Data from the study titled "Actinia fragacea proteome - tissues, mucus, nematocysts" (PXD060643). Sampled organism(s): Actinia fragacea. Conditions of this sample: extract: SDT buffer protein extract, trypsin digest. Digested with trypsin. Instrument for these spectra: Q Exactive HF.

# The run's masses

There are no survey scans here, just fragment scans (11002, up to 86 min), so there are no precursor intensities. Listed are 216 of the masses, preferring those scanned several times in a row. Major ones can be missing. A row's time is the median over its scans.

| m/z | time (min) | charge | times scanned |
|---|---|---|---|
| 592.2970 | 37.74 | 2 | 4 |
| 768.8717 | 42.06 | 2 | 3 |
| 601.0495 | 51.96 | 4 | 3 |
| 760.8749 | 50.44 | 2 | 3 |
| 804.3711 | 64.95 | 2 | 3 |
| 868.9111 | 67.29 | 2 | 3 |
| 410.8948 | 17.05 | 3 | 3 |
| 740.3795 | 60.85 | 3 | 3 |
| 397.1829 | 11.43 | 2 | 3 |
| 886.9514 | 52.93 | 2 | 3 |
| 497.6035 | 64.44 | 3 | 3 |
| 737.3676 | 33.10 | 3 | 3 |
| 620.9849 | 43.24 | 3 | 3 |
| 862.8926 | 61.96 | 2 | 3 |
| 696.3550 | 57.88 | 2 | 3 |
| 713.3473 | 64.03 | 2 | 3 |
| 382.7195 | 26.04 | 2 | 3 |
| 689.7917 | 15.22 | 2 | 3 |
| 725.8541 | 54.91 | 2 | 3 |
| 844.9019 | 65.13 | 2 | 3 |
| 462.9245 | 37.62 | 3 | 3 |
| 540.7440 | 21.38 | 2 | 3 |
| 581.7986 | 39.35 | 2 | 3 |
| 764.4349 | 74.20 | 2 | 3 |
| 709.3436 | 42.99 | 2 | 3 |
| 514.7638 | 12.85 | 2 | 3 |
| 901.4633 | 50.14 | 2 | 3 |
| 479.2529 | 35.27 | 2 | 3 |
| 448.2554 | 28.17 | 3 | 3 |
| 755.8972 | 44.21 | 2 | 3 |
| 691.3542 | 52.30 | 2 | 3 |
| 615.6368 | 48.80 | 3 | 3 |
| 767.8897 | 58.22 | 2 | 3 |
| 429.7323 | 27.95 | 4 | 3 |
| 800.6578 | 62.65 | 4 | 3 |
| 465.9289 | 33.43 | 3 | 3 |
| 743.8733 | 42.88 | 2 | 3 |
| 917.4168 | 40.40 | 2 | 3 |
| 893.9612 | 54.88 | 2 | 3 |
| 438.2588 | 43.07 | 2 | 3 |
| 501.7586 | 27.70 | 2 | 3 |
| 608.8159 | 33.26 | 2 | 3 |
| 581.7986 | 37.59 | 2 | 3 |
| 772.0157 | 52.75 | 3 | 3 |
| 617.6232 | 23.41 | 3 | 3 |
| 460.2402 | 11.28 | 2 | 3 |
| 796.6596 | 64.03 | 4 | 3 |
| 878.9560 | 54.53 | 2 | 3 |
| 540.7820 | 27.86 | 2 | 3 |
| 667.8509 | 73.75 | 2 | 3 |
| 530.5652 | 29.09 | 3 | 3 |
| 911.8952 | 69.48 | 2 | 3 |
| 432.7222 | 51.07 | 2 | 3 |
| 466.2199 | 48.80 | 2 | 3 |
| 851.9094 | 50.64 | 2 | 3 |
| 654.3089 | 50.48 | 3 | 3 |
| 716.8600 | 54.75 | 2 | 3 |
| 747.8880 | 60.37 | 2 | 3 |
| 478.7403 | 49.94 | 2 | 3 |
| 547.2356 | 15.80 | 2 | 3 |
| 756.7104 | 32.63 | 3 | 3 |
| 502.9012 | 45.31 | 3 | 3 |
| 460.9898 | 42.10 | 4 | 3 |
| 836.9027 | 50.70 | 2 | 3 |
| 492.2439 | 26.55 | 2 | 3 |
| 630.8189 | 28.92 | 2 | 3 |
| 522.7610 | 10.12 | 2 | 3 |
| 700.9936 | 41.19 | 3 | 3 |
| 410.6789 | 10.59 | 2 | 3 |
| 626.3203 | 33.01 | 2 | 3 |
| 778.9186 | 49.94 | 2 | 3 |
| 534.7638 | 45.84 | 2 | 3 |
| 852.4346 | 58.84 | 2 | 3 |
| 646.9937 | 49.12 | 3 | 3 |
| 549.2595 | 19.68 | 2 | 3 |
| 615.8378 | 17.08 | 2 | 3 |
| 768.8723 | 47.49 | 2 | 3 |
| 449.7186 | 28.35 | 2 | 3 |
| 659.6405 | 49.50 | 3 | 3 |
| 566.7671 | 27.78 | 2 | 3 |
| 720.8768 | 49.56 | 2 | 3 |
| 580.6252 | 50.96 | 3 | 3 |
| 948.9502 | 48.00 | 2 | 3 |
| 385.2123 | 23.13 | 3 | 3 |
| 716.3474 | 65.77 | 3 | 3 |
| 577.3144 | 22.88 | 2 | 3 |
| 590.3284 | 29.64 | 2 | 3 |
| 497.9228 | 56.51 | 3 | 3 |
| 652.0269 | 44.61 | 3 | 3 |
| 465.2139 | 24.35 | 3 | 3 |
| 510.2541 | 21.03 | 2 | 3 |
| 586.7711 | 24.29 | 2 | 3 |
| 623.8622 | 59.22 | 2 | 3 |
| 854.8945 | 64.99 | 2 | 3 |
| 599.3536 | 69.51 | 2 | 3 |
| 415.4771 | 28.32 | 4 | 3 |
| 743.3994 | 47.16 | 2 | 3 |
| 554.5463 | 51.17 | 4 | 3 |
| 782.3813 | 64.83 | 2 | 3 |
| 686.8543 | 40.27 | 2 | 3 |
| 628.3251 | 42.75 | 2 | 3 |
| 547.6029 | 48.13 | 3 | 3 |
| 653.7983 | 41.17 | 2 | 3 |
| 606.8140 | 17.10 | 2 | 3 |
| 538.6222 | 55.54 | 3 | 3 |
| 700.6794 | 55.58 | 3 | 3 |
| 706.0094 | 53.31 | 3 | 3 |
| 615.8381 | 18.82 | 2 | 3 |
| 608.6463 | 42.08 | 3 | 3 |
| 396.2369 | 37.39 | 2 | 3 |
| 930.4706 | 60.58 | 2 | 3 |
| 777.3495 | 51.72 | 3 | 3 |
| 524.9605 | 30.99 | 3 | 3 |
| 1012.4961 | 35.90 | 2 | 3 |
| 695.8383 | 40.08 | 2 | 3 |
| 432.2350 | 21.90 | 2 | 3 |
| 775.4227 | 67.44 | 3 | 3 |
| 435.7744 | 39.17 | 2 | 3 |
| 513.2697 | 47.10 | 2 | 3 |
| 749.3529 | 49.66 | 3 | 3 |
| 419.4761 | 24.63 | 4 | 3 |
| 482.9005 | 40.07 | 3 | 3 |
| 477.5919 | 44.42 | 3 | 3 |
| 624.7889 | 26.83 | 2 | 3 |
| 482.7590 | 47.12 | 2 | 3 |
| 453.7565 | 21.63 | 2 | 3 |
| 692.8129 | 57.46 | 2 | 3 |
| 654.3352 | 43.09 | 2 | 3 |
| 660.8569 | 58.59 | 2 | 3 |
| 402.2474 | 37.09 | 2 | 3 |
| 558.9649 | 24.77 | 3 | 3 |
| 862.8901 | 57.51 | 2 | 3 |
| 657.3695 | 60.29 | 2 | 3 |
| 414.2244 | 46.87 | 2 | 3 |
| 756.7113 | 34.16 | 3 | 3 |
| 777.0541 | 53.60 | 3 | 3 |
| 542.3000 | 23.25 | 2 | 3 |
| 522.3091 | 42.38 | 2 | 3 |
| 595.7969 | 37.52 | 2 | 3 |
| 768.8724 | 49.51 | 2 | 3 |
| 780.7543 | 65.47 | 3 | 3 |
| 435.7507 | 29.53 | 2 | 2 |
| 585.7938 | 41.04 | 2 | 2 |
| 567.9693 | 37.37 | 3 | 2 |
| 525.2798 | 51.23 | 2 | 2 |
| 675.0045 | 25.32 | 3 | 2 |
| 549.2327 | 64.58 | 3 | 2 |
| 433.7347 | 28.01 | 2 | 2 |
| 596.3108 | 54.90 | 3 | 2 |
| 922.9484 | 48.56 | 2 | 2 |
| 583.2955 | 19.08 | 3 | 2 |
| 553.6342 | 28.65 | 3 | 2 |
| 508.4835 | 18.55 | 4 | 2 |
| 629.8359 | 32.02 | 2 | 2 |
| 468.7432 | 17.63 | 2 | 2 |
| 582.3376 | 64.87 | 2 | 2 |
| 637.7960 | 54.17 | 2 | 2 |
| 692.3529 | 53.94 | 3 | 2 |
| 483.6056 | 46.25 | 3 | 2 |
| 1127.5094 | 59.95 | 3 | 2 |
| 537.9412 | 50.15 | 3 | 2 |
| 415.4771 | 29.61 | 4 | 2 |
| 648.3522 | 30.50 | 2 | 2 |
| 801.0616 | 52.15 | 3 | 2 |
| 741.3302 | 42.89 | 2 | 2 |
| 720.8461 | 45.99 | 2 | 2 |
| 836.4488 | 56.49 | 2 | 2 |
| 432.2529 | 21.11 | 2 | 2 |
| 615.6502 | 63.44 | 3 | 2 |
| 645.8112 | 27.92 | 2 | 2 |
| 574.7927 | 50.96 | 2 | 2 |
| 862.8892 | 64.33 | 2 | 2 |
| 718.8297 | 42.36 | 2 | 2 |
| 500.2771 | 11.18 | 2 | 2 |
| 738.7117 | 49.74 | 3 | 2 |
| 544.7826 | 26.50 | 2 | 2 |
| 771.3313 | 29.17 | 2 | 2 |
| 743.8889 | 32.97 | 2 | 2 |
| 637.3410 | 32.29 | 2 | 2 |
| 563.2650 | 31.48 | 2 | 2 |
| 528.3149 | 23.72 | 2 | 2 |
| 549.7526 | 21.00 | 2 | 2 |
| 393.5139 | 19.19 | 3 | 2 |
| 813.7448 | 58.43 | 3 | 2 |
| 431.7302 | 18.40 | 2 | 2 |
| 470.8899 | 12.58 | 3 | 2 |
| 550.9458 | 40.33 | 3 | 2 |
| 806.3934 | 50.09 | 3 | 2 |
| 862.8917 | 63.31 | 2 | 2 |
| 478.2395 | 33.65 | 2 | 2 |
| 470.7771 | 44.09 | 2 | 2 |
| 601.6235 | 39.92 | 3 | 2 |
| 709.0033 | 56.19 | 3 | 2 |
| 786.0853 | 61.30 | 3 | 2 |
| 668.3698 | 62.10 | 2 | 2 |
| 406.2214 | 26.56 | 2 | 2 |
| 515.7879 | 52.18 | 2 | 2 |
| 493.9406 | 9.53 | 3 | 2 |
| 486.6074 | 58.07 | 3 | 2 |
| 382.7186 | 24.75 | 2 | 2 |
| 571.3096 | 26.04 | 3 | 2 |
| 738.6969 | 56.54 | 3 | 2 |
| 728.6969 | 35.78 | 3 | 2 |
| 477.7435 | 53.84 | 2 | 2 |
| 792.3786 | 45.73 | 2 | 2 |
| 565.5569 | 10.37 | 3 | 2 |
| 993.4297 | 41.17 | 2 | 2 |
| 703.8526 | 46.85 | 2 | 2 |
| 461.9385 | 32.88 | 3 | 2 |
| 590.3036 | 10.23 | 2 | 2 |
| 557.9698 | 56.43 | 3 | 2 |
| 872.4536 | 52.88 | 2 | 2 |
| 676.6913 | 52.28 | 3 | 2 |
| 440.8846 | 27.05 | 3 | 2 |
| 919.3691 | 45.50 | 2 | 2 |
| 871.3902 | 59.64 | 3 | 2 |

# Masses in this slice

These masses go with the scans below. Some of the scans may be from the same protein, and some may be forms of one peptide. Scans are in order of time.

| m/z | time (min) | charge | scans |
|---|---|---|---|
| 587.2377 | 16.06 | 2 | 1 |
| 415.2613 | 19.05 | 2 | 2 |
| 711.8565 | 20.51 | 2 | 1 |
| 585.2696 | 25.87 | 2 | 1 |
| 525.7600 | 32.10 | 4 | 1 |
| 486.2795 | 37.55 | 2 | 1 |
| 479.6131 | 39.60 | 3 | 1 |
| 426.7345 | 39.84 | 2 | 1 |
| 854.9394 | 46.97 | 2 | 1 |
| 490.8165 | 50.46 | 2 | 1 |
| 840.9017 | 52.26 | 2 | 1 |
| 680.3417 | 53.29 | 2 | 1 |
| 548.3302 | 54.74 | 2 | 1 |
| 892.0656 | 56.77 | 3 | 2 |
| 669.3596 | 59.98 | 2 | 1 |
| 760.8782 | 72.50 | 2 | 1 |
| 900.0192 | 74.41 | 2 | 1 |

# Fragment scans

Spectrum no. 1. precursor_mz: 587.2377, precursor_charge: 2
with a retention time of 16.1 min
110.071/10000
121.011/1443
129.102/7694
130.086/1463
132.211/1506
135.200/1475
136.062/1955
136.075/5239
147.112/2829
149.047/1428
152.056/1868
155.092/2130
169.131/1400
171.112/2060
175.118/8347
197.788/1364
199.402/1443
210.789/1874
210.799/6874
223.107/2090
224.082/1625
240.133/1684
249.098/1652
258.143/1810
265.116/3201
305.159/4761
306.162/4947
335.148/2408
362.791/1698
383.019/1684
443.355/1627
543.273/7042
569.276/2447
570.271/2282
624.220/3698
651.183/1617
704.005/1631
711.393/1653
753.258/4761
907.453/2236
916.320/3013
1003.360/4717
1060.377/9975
Peptide matches:
* IGSYEC[+57.0215]EC[+57.0215]R (0.99)
Protein: Uncharacterized protein LOC116304951 isoform X1 (LOC116304951, A0A6P8ITQ4, Actinia tenebrosa)
Marked peaks: y(1) = 175.118, y(2) = 335.148, y(4) = 624.220, y(5) = 753.258, y(6) = 916.320, y(7) = 1003.360, y(8) = 1060.377, b(2) = 171.112, b(3) = 258.143, b(3)-H2O = 240.133, immonium Y = 136.075

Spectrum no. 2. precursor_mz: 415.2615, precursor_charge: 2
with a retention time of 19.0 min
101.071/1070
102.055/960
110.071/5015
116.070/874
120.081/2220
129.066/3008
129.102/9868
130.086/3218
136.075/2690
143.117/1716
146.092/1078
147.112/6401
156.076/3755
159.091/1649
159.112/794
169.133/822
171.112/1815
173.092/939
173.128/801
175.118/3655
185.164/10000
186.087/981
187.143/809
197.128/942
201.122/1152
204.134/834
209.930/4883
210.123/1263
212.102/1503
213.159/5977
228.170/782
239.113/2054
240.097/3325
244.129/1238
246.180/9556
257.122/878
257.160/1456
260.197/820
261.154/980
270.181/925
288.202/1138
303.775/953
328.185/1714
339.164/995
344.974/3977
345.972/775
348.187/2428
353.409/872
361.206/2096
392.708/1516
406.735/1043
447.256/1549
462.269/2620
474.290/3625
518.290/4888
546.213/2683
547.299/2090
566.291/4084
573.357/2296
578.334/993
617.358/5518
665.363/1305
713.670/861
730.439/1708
Peptide matches:
* VLVAVSNK (0.99)
Protein: Purple acid phosphatase (LOC116304904, A0A6P8IWZ3, Actinia tenebrosa)
Marked peaks: y(1) = 147.112, y(2) = 261.154, y(3) = 348.187, y(4) = 447.256, y(5) = 518.290, y(6) = 617.358, y(7) = 730.439, b(2) = 213.159, y(1)-H2O = 129.102, y(1)-NH3 = 130.086, y(2)-NH3 = 244.129, a(2) = 185.164, int. VAV = 270.181

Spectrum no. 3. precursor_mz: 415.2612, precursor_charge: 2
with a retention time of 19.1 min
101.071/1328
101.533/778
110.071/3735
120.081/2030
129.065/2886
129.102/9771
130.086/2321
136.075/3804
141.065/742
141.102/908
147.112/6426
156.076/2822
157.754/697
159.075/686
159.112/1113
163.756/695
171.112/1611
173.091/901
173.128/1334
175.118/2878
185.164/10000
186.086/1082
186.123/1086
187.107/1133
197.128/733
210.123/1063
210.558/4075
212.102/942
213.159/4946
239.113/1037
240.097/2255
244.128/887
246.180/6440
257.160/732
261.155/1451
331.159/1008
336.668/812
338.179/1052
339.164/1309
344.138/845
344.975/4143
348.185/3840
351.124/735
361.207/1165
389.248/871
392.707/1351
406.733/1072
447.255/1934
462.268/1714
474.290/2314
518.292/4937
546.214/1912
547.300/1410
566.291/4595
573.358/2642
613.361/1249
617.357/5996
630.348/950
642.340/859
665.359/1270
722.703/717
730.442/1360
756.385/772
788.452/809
Same precursor as scan 2 and at about the same time. The peaks in common include scan 2's b(2), y(1), y(2), y(3), y(4), y(5), y(6) and y(7).
Peptide matches:
* VLVAVSNK (0.99)
Protein: Purple acid phosphatase (LOC116304904, A0A6P8IWZ3, Actinia tenebrosa)
Marked peaks: y(1) = 147.112, y(2) = 261.155, y(3) = 348.185, y(4) = 447.255, y(5) = 518.292, y(6) = 617.357, y(7) = 730.442, b(2) = 213.159, y(1)-H2O = 129.102, y(1)-NH3 = 130.086, y(2)-NH3 = 244.128, y(3)-NH3 = 331.159, a(2) = 185.164

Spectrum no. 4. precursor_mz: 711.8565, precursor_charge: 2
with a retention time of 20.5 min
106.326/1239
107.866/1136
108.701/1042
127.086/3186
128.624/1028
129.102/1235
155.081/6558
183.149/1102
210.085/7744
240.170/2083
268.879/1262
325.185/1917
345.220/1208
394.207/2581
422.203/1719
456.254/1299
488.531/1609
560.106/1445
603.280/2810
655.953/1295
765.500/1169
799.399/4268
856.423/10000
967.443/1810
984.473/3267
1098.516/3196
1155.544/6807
Peptide matches:
* GPIGNQGPVGANGER (0.99)
Protein: Collagen alpha-1(I) chain-like (LOC116295430, A0A6P8HUN6, Actinia tenebrosa)
Marked peaks: y(6) = 603.280, y(8) = 799.399, y(9) = 856.423, y(10) = 984.473, y(11) = 1098.516, y(12) = 1155.544, b(2) = 155.081, b(4) = 325.185, y(10)-NH3 = 967.443, b(5)-NH3 = 422.203, a(2) = 127.086, a(3) = 240.170

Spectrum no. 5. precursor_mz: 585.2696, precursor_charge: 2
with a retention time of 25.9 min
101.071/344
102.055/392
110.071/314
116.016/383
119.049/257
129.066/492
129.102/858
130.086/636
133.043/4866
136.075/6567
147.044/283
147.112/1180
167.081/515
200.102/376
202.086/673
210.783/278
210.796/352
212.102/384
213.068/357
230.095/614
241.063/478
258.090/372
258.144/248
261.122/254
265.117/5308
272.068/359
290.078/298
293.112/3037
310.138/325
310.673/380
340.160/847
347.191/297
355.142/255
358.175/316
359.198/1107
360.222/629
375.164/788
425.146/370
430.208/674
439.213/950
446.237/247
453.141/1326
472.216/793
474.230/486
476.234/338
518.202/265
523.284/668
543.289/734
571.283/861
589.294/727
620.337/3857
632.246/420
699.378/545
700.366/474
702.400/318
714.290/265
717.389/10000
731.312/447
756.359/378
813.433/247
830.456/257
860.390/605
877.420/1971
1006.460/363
Peptide matches:
* YEC[+57.0215]PPYNVK (0.99)
Protein: Uncharacterized protein LOC116305510 (LOC116305510, A0A6P8IZY8, Actinia tenebrosa)
Marked peaks: y(1) = 147.112, y(3) = 360.222, y(4) = 523.284, y(5) = 620.337, y(5)²⁺ = 310.673, y(6) = 717.389, y(6)²⁺ = 359.198, y(7) = 877.420, y(7)²⁺ = 439.213, y(8) = 1006.460, b(2) = 293.112, b(3) = 453.141, y(1)-H2O = 129.102, y(1)-NH3 = 130.086, y(6)-NH3 = 700.366, y(7)-NH3 = 860.390, a(2) = 265.117, a(3) = 425.146, int. C[+57.0215]P-CO = 230.095, int. C[+57.0215]P = 258.090, int. PY = 261.122, int. EC[+57.0215]-H2O = 272.068, int. EC[+57.0215] = 290.078, int. C[+57.0215]PP = 355.142, int. PPY = 358.175, int. PYN = 375.164, int. PPYN = 472.216, int. PYNV = 474.230, int. C[+57.0215]PPY = 518.202, int. PPYNV = 571.283, immonium E = 102.055, immonium C(cam) = 133.043, immonium Y = 136.075

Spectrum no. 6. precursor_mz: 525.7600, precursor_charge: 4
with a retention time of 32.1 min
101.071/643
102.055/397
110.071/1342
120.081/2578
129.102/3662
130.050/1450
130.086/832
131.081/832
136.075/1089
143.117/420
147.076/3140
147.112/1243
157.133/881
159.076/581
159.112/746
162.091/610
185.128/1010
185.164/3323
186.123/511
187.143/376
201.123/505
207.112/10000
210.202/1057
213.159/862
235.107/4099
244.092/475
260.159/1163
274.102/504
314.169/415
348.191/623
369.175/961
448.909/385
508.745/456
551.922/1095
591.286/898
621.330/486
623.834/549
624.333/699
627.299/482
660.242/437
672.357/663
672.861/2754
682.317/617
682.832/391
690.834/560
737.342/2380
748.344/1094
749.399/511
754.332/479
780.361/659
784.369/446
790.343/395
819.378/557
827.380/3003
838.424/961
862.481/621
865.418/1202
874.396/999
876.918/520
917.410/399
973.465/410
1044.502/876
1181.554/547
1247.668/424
Peptide matches:
* SFLVSADQAHAVHPNYSEK (0.99)
Protein: Aspartyl aminopeptidase (LOC116295452, A0A6P8HRV8, Actinia tenebrosa)
Marked peaks: y(1) = 147.112, y(6) = 737.342, y(6)²⁺ = 369.175, y(7) = 874.396, y(8) = 973.465, y(9) = 1044.502, y(10) = 1181.554, y(10)²⁺ = 591.286, y(12)²⁺ = 690.834, y(13)²⁺ = 748.344, y(15)²⁺ = 827.380, y(15)³⁺ = 551.922, y(16)²⁺ = 876.918, b(2) = 235.107, b(3) = 348.191, y(1)-H2O = 129.102, y(1)-NH3 = 130.086, y(12)-NH3²⁺ = 682.317, a(2) = 207.112, int. SA-CO = 131.081, int. SA = 159.076, int. LV-CO = 185.164, int. LV = 213.159, int. DQ = 244.092, int. SAD = 274.102, immonium Q = 101.071, immonium E = 102.055, immonium H = 110.071, immonium F = 120.081, immonium Y = 136.075

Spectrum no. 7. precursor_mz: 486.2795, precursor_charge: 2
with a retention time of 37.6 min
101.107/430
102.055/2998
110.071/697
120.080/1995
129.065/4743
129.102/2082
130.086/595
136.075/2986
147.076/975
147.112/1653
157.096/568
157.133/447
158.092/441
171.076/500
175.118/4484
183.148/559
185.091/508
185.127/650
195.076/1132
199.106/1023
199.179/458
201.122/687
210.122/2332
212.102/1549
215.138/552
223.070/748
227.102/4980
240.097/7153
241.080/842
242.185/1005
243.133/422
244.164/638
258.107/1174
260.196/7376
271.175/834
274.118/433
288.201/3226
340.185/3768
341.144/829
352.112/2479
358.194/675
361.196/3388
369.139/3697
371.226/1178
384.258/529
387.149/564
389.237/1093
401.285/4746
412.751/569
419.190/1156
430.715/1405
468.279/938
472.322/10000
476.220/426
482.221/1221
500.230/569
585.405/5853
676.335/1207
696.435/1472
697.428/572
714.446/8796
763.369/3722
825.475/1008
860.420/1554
Peptide matches:
* EQELALIR (0.99)
Protein: Dipeptidyl peptidase 2-like (LOC116302681, A0A6P8ILP8, Actinia tenebrosa)
Marked peaks: y(1) = 175.118, y(2) = 288.201, y(3) = 401.285, y(4) = 472.322, y(5) = 585.405, y(6) = 714.446, b(2) = 258.107, b(3) = 387.149, b(4) = 500.230, y(1)-NH3 = 158.092, y(2)-NH3 = 271.175, y(3)-NH3 = 384.258, y(6)-H2O = 696.435, y(7)-NH3 = 825.475, y(7)-H2O²⁺ = 412.751, b(2)-H2O = 240.097, b(2)-NH3 = 241.080, b(3)-H2O = 369.139, b(4)-H2O = 482.221, a(1) = 102.055, int. LA-CO = 157.133, int. LA = 185.127, int. EL-CO = 215.138, int. EL = 243.133

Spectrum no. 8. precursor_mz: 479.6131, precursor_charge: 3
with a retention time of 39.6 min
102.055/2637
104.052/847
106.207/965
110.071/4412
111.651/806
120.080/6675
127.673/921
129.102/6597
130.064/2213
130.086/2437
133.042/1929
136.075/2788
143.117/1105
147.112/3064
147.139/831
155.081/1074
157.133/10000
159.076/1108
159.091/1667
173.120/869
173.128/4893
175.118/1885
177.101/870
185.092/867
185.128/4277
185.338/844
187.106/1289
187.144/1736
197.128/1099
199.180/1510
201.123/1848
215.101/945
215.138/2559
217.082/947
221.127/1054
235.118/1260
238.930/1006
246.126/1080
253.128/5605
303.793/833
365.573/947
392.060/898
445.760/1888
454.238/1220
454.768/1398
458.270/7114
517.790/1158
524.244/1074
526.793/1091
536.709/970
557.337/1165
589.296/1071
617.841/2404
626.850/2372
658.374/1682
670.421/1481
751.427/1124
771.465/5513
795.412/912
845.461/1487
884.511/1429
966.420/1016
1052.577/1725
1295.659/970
Peptide matches:
* ALSISGHTLVPVSR (0.99)
Protein: Xaa-Pro aminopeptidase 1-like isoform X1 (LOC116296816, A0A6P8I7U4, Actinia tenebrosa)
Marked peaks: y(1) = 175.118, y(4) = 458.270, y(5) = 557.337, y(6) = 670.421, y(7) = 771.465, y(8)²⁺ = 454.768, y(10) = 1052.577, y(10)²⁺ = 526.793, y(12)²⁺ = 626.850, b(2) = 185.128, y(4)-NH3²⁺ = 221.127, y(8)-H2O²⁺ = 445.760, y(10)-H2O²⁺ = 517.790, y(12)-H2O²⁺ = 617.841, a(2) = 157.133, immonium H = 110.071

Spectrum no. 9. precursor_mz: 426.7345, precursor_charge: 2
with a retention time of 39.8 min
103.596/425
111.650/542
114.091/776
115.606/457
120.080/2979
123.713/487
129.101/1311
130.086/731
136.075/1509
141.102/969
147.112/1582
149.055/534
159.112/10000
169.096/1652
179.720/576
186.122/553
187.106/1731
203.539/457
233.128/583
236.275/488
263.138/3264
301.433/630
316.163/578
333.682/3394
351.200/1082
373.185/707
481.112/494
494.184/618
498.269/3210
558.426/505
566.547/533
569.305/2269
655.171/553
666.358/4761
Peptide matches:
* SVPAFGFK (0.98)
Protein: Integrin beta (LOC116296725, A0A6P8I7I9, Actinia tenebrosa)
Marked peaks: y(1) = 147.112, y(3) = 351.200, y(4) = 498.269, y(5) = 569.305, y(6) = 666.358, y(6)²⁺ = 333.682, b(2) = 187.106, y(1)-H2O = 129.101, y(1)-NH3 = 130.086, b(2)-H2O = 169.096, a(2) = 159.112, int. PAF = 316.163, int. PAFG = 373.185, immonium F = 120.080

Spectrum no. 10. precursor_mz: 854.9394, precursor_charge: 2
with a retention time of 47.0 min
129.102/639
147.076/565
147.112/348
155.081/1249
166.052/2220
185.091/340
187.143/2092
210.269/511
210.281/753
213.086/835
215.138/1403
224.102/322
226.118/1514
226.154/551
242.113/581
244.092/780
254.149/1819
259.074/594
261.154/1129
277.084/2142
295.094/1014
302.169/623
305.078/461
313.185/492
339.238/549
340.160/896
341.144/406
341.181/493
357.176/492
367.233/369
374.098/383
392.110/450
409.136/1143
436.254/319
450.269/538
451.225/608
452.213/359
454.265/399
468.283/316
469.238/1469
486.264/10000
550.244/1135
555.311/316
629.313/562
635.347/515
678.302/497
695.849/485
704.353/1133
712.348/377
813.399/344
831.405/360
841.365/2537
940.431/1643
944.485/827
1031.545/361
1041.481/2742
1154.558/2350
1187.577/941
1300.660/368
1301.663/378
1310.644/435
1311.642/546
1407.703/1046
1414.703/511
Peptide matches:
* TLSPGVLTVYQGGSSDK (0.99)
Protein: ATP synthase F(1) complex subunit delta, mitochondrial (LOC116294842, A0A6P8HT25, Actinia tenebrosa)
Marked peaks: y(1) = 147.112, y(6) = 550.244, y(7) = 678.302, y(8) = 841.365, y(9) = 940.431, y(10) = 1041.481, y(11) = 1154.558, y(13) = 1310.644, y(14) = 1407.703, y(14)²⁺ = 704.353, b(2) = 215.138, b(3) = 302.169, b(6) = 555.311, y(1)-H2O = 129.102, y(14)-NH3²⁺ = 695.849, a(2) = 187.143, int. SPG-H2O = 224.102, int. SPG = 242.113, int. PGV = 254.149, int. SPGV = 341.181, int. PGVL = 367.233, int. PGVLT = 468.283, y(13) M+1 = 1311.642

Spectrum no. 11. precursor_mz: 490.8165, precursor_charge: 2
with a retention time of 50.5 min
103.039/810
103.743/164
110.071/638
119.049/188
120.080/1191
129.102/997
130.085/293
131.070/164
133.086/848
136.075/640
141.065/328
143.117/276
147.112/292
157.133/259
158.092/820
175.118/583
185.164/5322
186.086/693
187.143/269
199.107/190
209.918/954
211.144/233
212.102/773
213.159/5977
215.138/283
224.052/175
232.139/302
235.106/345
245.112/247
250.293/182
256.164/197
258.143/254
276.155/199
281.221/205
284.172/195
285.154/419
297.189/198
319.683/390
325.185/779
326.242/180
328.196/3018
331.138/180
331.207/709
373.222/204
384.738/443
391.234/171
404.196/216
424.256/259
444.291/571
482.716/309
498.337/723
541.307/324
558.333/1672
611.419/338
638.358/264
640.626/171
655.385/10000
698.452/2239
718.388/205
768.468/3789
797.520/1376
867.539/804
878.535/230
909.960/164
Peptide matches:
* IVLPNIVGR (0.99)
Protein: Actin-like (LOC116303049, A0A6P8IPH7, Actinia tenebrosa)
Marked peaks: y(1) = 175.118, y(2) = 232.139, y(3) = 331.207, y(4) = 444.291, y(5) = 558.333, y(6) = 655.385, y(6)²⁺ = 328.196, y(7) = 768.468, y(7)²⁺ = 384.738, y(8) = 867.539, b(2) = 213.159, b(3) = 326.242, y(1)-NH3 = 158.092, y(5)-NH3 = 541.307, y(6)-NH3 = 638.358, y(6)-NH3²⁺ = 319.683, a(2) = 185.164, int. LP = 211.144, int. PN = 212.102, int. LPN = 325.185, int. VLPN = 424.256

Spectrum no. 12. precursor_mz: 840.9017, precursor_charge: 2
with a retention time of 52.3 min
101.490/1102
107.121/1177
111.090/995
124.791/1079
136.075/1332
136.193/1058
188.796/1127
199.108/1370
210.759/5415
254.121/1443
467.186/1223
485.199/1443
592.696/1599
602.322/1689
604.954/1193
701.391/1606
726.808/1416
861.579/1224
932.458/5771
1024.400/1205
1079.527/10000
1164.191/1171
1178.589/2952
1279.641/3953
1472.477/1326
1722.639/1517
Peptide matches:
* GDGTATVFC[+57.0215]AVVAQER (0.90)
Protein: Uncharacterized protein LOC116304951 isoform X1 (LOC116304951, A0A6P8ITQ4, Actinia tenebrosa)
Marked peaks: y(5) = 602.322, y(6) = 701.391, y(8) = 932.458, y(9) = 1079.527, y(10) = 1178.589, y(11) = 1279.641, b(6)-H2O = 485.199

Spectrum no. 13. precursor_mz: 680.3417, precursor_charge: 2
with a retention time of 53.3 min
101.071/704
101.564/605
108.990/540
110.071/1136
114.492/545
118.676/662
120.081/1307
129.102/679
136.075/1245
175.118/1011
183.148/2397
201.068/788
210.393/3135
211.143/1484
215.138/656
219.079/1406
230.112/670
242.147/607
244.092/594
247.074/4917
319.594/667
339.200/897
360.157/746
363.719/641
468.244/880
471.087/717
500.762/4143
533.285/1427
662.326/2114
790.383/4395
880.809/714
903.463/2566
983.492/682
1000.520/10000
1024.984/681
Peptide matches:
* MDIPLQEVC[+57.0215]VR (0.99)
Protein: Aspartyl aminopeptidase (LOC116295452, A0A6P8HRV8, Actinia tenebrosa)
Marked peaks: y(1) = 175.118, y(4) = 533.285, y(5) = 662.326, y(6) = 790.383, y(7) = 903.463, y(8) = 1000.520, y(8)²⁺ = 500.762, b(2) = 247.074, b(3) = 360.157, y(8)-NH3 = 983.492, a(2) = 219.079, int. IP-CO = 183.148, int. IP = 211.143, int. LQ = 242.147, int. PLQ = 339.200, int. PLQE = 468.244, immonium Q = 101.071

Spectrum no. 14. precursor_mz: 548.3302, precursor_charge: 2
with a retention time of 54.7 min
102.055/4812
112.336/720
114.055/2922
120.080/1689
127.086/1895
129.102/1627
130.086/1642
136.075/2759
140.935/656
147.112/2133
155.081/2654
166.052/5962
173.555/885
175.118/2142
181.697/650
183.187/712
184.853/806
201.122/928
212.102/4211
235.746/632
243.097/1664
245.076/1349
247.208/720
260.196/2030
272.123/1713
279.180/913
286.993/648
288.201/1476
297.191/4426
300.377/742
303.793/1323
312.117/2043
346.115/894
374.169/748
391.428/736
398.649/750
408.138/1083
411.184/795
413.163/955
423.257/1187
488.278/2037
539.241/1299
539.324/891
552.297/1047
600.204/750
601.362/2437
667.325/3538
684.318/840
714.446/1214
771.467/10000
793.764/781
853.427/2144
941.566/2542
Peptide matches:
* GPGIGLIAEIR (0.99)
Protein: Collagen alpha-1(I) chain-like (LOC116295430, A0A6P8HUN6, Actinia tenebrosa)
Marked peaks: y(1) = 175.118, y(2) = 288.201, y(4) = 488.278, y(5) = 601.362, y(6) = 714.446, y(7) = 771.467, y(9) = 941.566, b(2) = 155.081, b(3) = 212.102, a(2) = 127.086, precursor-H2O²⁺ = 539.324, immonium E = 102.055

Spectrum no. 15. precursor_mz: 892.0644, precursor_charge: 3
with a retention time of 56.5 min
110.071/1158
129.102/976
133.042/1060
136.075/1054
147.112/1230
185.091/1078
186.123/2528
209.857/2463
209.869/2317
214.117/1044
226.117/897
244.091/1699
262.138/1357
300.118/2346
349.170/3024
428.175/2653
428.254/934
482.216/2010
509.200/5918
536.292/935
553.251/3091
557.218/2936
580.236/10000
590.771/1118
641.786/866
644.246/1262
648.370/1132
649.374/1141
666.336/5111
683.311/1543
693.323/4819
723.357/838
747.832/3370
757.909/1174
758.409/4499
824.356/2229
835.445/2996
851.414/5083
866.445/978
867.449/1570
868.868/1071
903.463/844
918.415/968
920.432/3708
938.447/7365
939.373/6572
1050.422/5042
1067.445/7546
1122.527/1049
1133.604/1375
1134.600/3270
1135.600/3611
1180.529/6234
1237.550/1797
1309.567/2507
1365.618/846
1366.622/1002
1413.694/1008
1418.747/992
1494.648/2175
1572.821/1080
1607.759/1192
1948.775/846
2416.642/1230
Peptide matches:
* NVMHALGQSPSDQEIQDMIAC[+57.0215]SDK (0.99)
Protein: Calmodulin-like isoform X1 (LOC116309065, A0A6P8J5S5, Actinia tenebrosa)
Marked peaks: y(1) = 147.112, y(2) = 262.138, y(3) = 349.170, y(4) = 509.200, y(5) = 580.236, y(6) = 693.323, y(7) = 824.356, y(9) = 1067.445, y(10) = 1180.529, y(10)²⁺ = 590.771, y(11) = 1309.567, y(15)²⁺ = 868.868, b(2) = 214.117, b(4) = 482.216, b(5) = 553.251, b(6) = 666.336, b(7) = 723.357, b(8) = 851.414, b(9) = 938.447, b(11) = 1122.527, b(12) = 1237.550, b(13) = 1365.618, b(13)²⁺ = 683.311, b(14) = 1494.648, b(14)²⁺ = 747.832, y(1)-H2O = 129.102, y(9)-NH3 = 1050.422, b(9)-H2O = 920.432, a(2) = 186.123, int. SP = 185.091, int. DQ = 244.091, int. PSD = 300.118, int. PSDQ = 428.175, int. PSDQE = 557.218, immonium H = 110.071, immonium C(cam) = 133.042, b(13) M+1 = 1366.622

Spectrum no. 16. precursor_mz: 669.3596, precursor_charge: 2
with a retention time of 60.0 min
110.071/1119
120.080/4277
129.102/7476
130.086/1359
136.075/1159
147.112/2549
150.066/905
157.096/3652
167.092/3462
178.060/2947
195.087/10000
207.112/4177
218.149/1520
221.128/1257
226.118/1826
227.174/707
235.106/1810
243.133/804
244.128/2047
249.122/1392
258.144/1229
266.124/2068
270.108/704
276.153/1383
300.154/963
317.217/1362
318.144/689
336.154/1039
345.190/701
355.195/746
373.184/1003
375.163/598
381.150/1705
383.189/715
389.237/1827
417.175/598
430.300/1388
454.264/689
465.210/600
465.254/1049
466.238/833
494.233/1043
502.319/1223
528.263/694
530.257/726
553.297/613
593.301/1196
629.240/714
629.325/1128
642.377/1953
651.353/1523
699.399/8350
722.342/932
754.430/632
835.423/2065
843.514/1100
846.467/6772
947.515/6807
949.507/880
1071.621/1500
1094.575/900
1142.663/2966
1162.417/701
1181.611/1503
Peptide matches:
* GVSFTFGPDIVAK (0.99)
Protein: Serine/threonine-protein phosphatase (LOC116287876, A0A6P8HCM8, Actinia tenebrosa)
Marked peaks: y(1) = 147.112, y(2) = 218.149, y(3) = 317.217, y(4) = 430.300, y(6) = 642.377, y(7) = 699.399, y(8) = 846.467, y(9) = 947.515, y(10) = 1094.575, y(11) = 1181.611, b(2) = 157.096, b(3) = 244.128, y(1)-NH3 = 130.086, y(9)-H2O²⁺ = 465.254, b(3)-H2O = 226.118, b(4)-H2O = 373.184, a(2) = 129.102, int. SF-CO = 207.112, int. FT-CO = 221.128, int. SF = 235.106, int. FT = 249.122, int. GPD = 270.108, int. SFT-H2O = 318.144, int. SFT = 336.154, int. GPDI = 383.189, int. FGPD = 417.175, immonium F = 120.080
Probably co-isolated: GHADIVELLLEK (2+, m/z 668.88): b(2) = 195.087, b(3) = 266.124, y(2) = 276.153, b(4) = 381.150, y(3) = 389.237, b(5) = 494.233, y(4) = 502.319, b(6) = 593.301, b(7) = 722.342, b(8) = 835.423, y(7) = 843.514, y(9) = 1071.621, y(10) = 1142.663

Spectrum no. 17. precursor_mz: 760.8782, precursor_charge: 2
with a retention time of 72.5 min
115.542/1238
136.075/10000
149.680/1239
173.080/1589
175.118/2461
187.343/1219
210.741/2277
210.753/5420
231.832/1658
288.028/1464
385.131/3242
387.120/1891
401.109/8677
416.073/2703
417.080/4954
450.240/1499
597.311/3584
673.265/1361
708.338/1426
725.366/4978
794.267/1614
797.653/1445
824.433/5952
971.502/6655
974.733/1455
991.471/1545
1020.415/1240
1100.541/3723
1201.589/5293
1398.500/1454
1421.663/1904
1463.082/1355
Peptide matches:
* VGYTEFVQFFQR (0.99)
Protein: Calmodulin-like isoform X1 (LOC116309065, A0A6P8J5S5, Actinia tenebrosa)
Marked peaks: y(1) = 175.118, y(3) = 450.240, y(4) = 597.311, y(5) = 725.366, y(6) = 824.433, y(7) = 971.502, y(8) = 1100.541, y(9) = 1201.589, y(11) = 1421.663, y(5)-NH3 = 708.338, immonium Y = 136.075

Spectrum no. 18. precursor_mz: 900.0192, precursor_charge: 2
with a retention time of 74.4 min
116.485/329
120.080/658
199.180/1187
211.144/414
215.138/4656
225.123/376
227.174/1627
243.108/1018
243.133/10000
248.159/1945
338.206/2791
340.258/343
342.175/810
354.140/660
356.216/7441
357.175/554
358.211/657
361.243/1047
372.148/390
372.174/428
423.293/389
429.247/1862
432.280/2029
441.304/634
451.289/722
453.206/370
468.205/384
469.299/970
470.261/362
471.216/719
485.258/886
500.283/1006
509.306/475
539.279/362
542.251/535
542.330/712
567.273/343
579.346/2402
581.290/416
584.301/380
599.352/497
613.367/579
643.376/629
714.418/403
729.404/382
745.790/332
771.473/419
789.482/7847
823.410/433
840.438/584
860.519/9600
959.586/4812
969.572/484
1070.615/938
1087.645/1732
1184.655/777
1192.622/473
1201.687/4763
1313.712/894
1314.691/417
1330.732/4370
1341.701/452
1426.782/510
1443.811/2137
Peptide matches:
* EILLENQVAPIFAITK (0.99)
Protein: Integrin beta (LOC116296725, A0A6P8I7I9, Actinia tenebrosa)
Marked peaks: y(2) = 248.159, y(3) = 361.243, y(4) = 432.280, y(5) = 579.346, y(7) = 789.482, y(8) = 860.519, y(9) = 959.586, y(10) = 1087.645, y(11) = 1201.687, y(12) = 1330.732, y(13) = 1443.811, b(2) = 243.133, b(3) = 356.216, b(4) = 469.299, b(7) = 840.438, y(7)-H2O = 771.473, y(10)-NH3 = 1070.615, y(11)-NH3 = 1184.655, y(12)-NH3 = 1313.712, y(13)-NH3 = 1426.782, b(2)-H2O = 225.123, b(3)-H2O = 338.206, b(4)-H2O = 451.289, b(7)-NH3 = 823.410, a(2) = 215.138, a(4) = 441.304, int. IL-CO = 199.180, int. PI = 211.144, int. IL = 227.174, int. NQ = 243.108, int. ILL = 340.258, int. NQV = 342.175, int. ENQ-H2O = 354.140, int. LEN = 357.175, int. PIF = 358.211, int. ENQ = 372.148, int. APIF = 429.247, int. LLEN = 470.261, int. ENQV = 471.216, int. PIFAI = 542.330, int. PIFAIT = 643.376, immonium F = 120.080

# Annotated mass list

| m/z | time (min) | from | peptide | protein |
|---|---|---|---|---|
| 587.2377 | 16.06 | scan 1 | IGSYEC[+57.0215]EC[+57.0215]R | Uncharacterized protein LOC116304951 isoform X1 (A0A6P8ITQ4) |
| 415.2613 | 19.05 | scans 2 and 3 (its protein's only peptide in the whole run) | VLVAVSNK | Purple acid phosphatase (A0A6P8IWZ3) (rests on one peptide) |
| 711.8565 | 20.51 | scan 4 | GPIGNQGPVGANGER | Collagen alpha-1(I) chain-like (A0A6P8HUN6) |
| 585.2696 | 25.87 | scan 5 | YEC[+57.0215]PPYNVK | Uncharacterized protein LOC116305510 (A0A6P8IZY8) |
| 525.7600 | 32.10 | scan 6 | SFLVSADQAHAVHPNYSEK | Aspartyl aminopeptidase (A0A6P8HRV8) |
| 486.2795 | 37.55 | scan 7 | EQELALIR | Dipeptidyl peptidase 2-like (A0A6P8ILP8) |
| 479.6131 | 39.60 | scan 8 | ALSISGHTLVPVSR | Xaa-Pro aminopeptidase 1-like isoform X1 (A0A6P8I7U4) |
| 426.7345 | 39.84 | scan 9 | SVPAFGFK | Integrin beta (A0A6P8I7I9) |
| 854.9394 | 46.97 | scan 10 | TLSPGVLTVYQGGSSDK | ATP synthase F(1) complex subunit delta, mitochondrial (A0A6P8HT25) |
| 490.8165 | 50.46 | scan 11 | IVLPNIVGR | Actin-like (A0A6P8IPH7) |
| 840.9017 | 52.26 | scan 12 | GDGTATVFC[+57.0215]AVVAQER | Uncharacterized protein LOC116304951 isoform X1 (A0A6P8ITQ4) |
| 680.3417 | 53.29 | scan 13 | MDIPLQEVC[+57.0215]VR | Aspartyl aminopeptidase (A0A6P8HRV8) |
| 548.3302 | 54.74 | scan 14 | GPGIGLIAEIR | Collagen alpha-1(I) chain-like (A0A6P8HUN6) |
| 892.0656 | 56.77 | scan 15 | NVMHALGQSPSDQEIQDMIAC[+57.0215]SDK | Calmodulin-like isoform X1 (A0A6P8J5S5) |
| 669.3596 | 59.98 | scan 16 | GVSFTFGPDIVAK | Serine/threonine-protein phosphatase (A0A6P8HCM8) |
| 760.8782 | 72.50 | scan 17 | VGYTEFVQFFQR | Calmodulin-like isoform X1 (A0A6P8J5S5) |
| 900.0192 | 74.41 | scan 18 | EILLENQVAPIFAITK | Integrin beta (A0A6P8I7I9) |

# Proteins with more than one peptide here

- Scans 1 and 12: 2 peptides of Uncharacterized protein LOC116304951 isoform X1 (LOC116304951, A0A6P8ITQ4, Actinia tenebrosa). These scans cover residues 1817-1832 and 2403-2411 of its 2684 residues.
- Scans 4 and 14: 2 peptides of Collagen alpha-1(I) chain-like (LOC116295430, A0A6P8HUN6, Actinia tenebrosa). These scans cover residues 166-176 and 1083-1097 of its 1457 residues.
- Scans 6 and 13: 2 peptides of Aspartyl aminopeptidase (LOC116295452, A0A6P8HRV8, Actinia tenebrosa). These scans cover residues 344-362 and 402-412 of its 479 residues.
- Scans 9 and 18: 2 peptides of Integrin beta (LOC116296725, A0A6P8I7I9, Actinia tenebrosa). These scans cover residues 194-201 and 308-323 of its 798 residues.
- Scans 15 and 17: 2 peptides of Calmodulin-like isoform X1 (LOC116309065, A0A6P8J5S5, Actinia tenebrosa). These scans cover residues 72-95 and 172-183 of its 185 residues.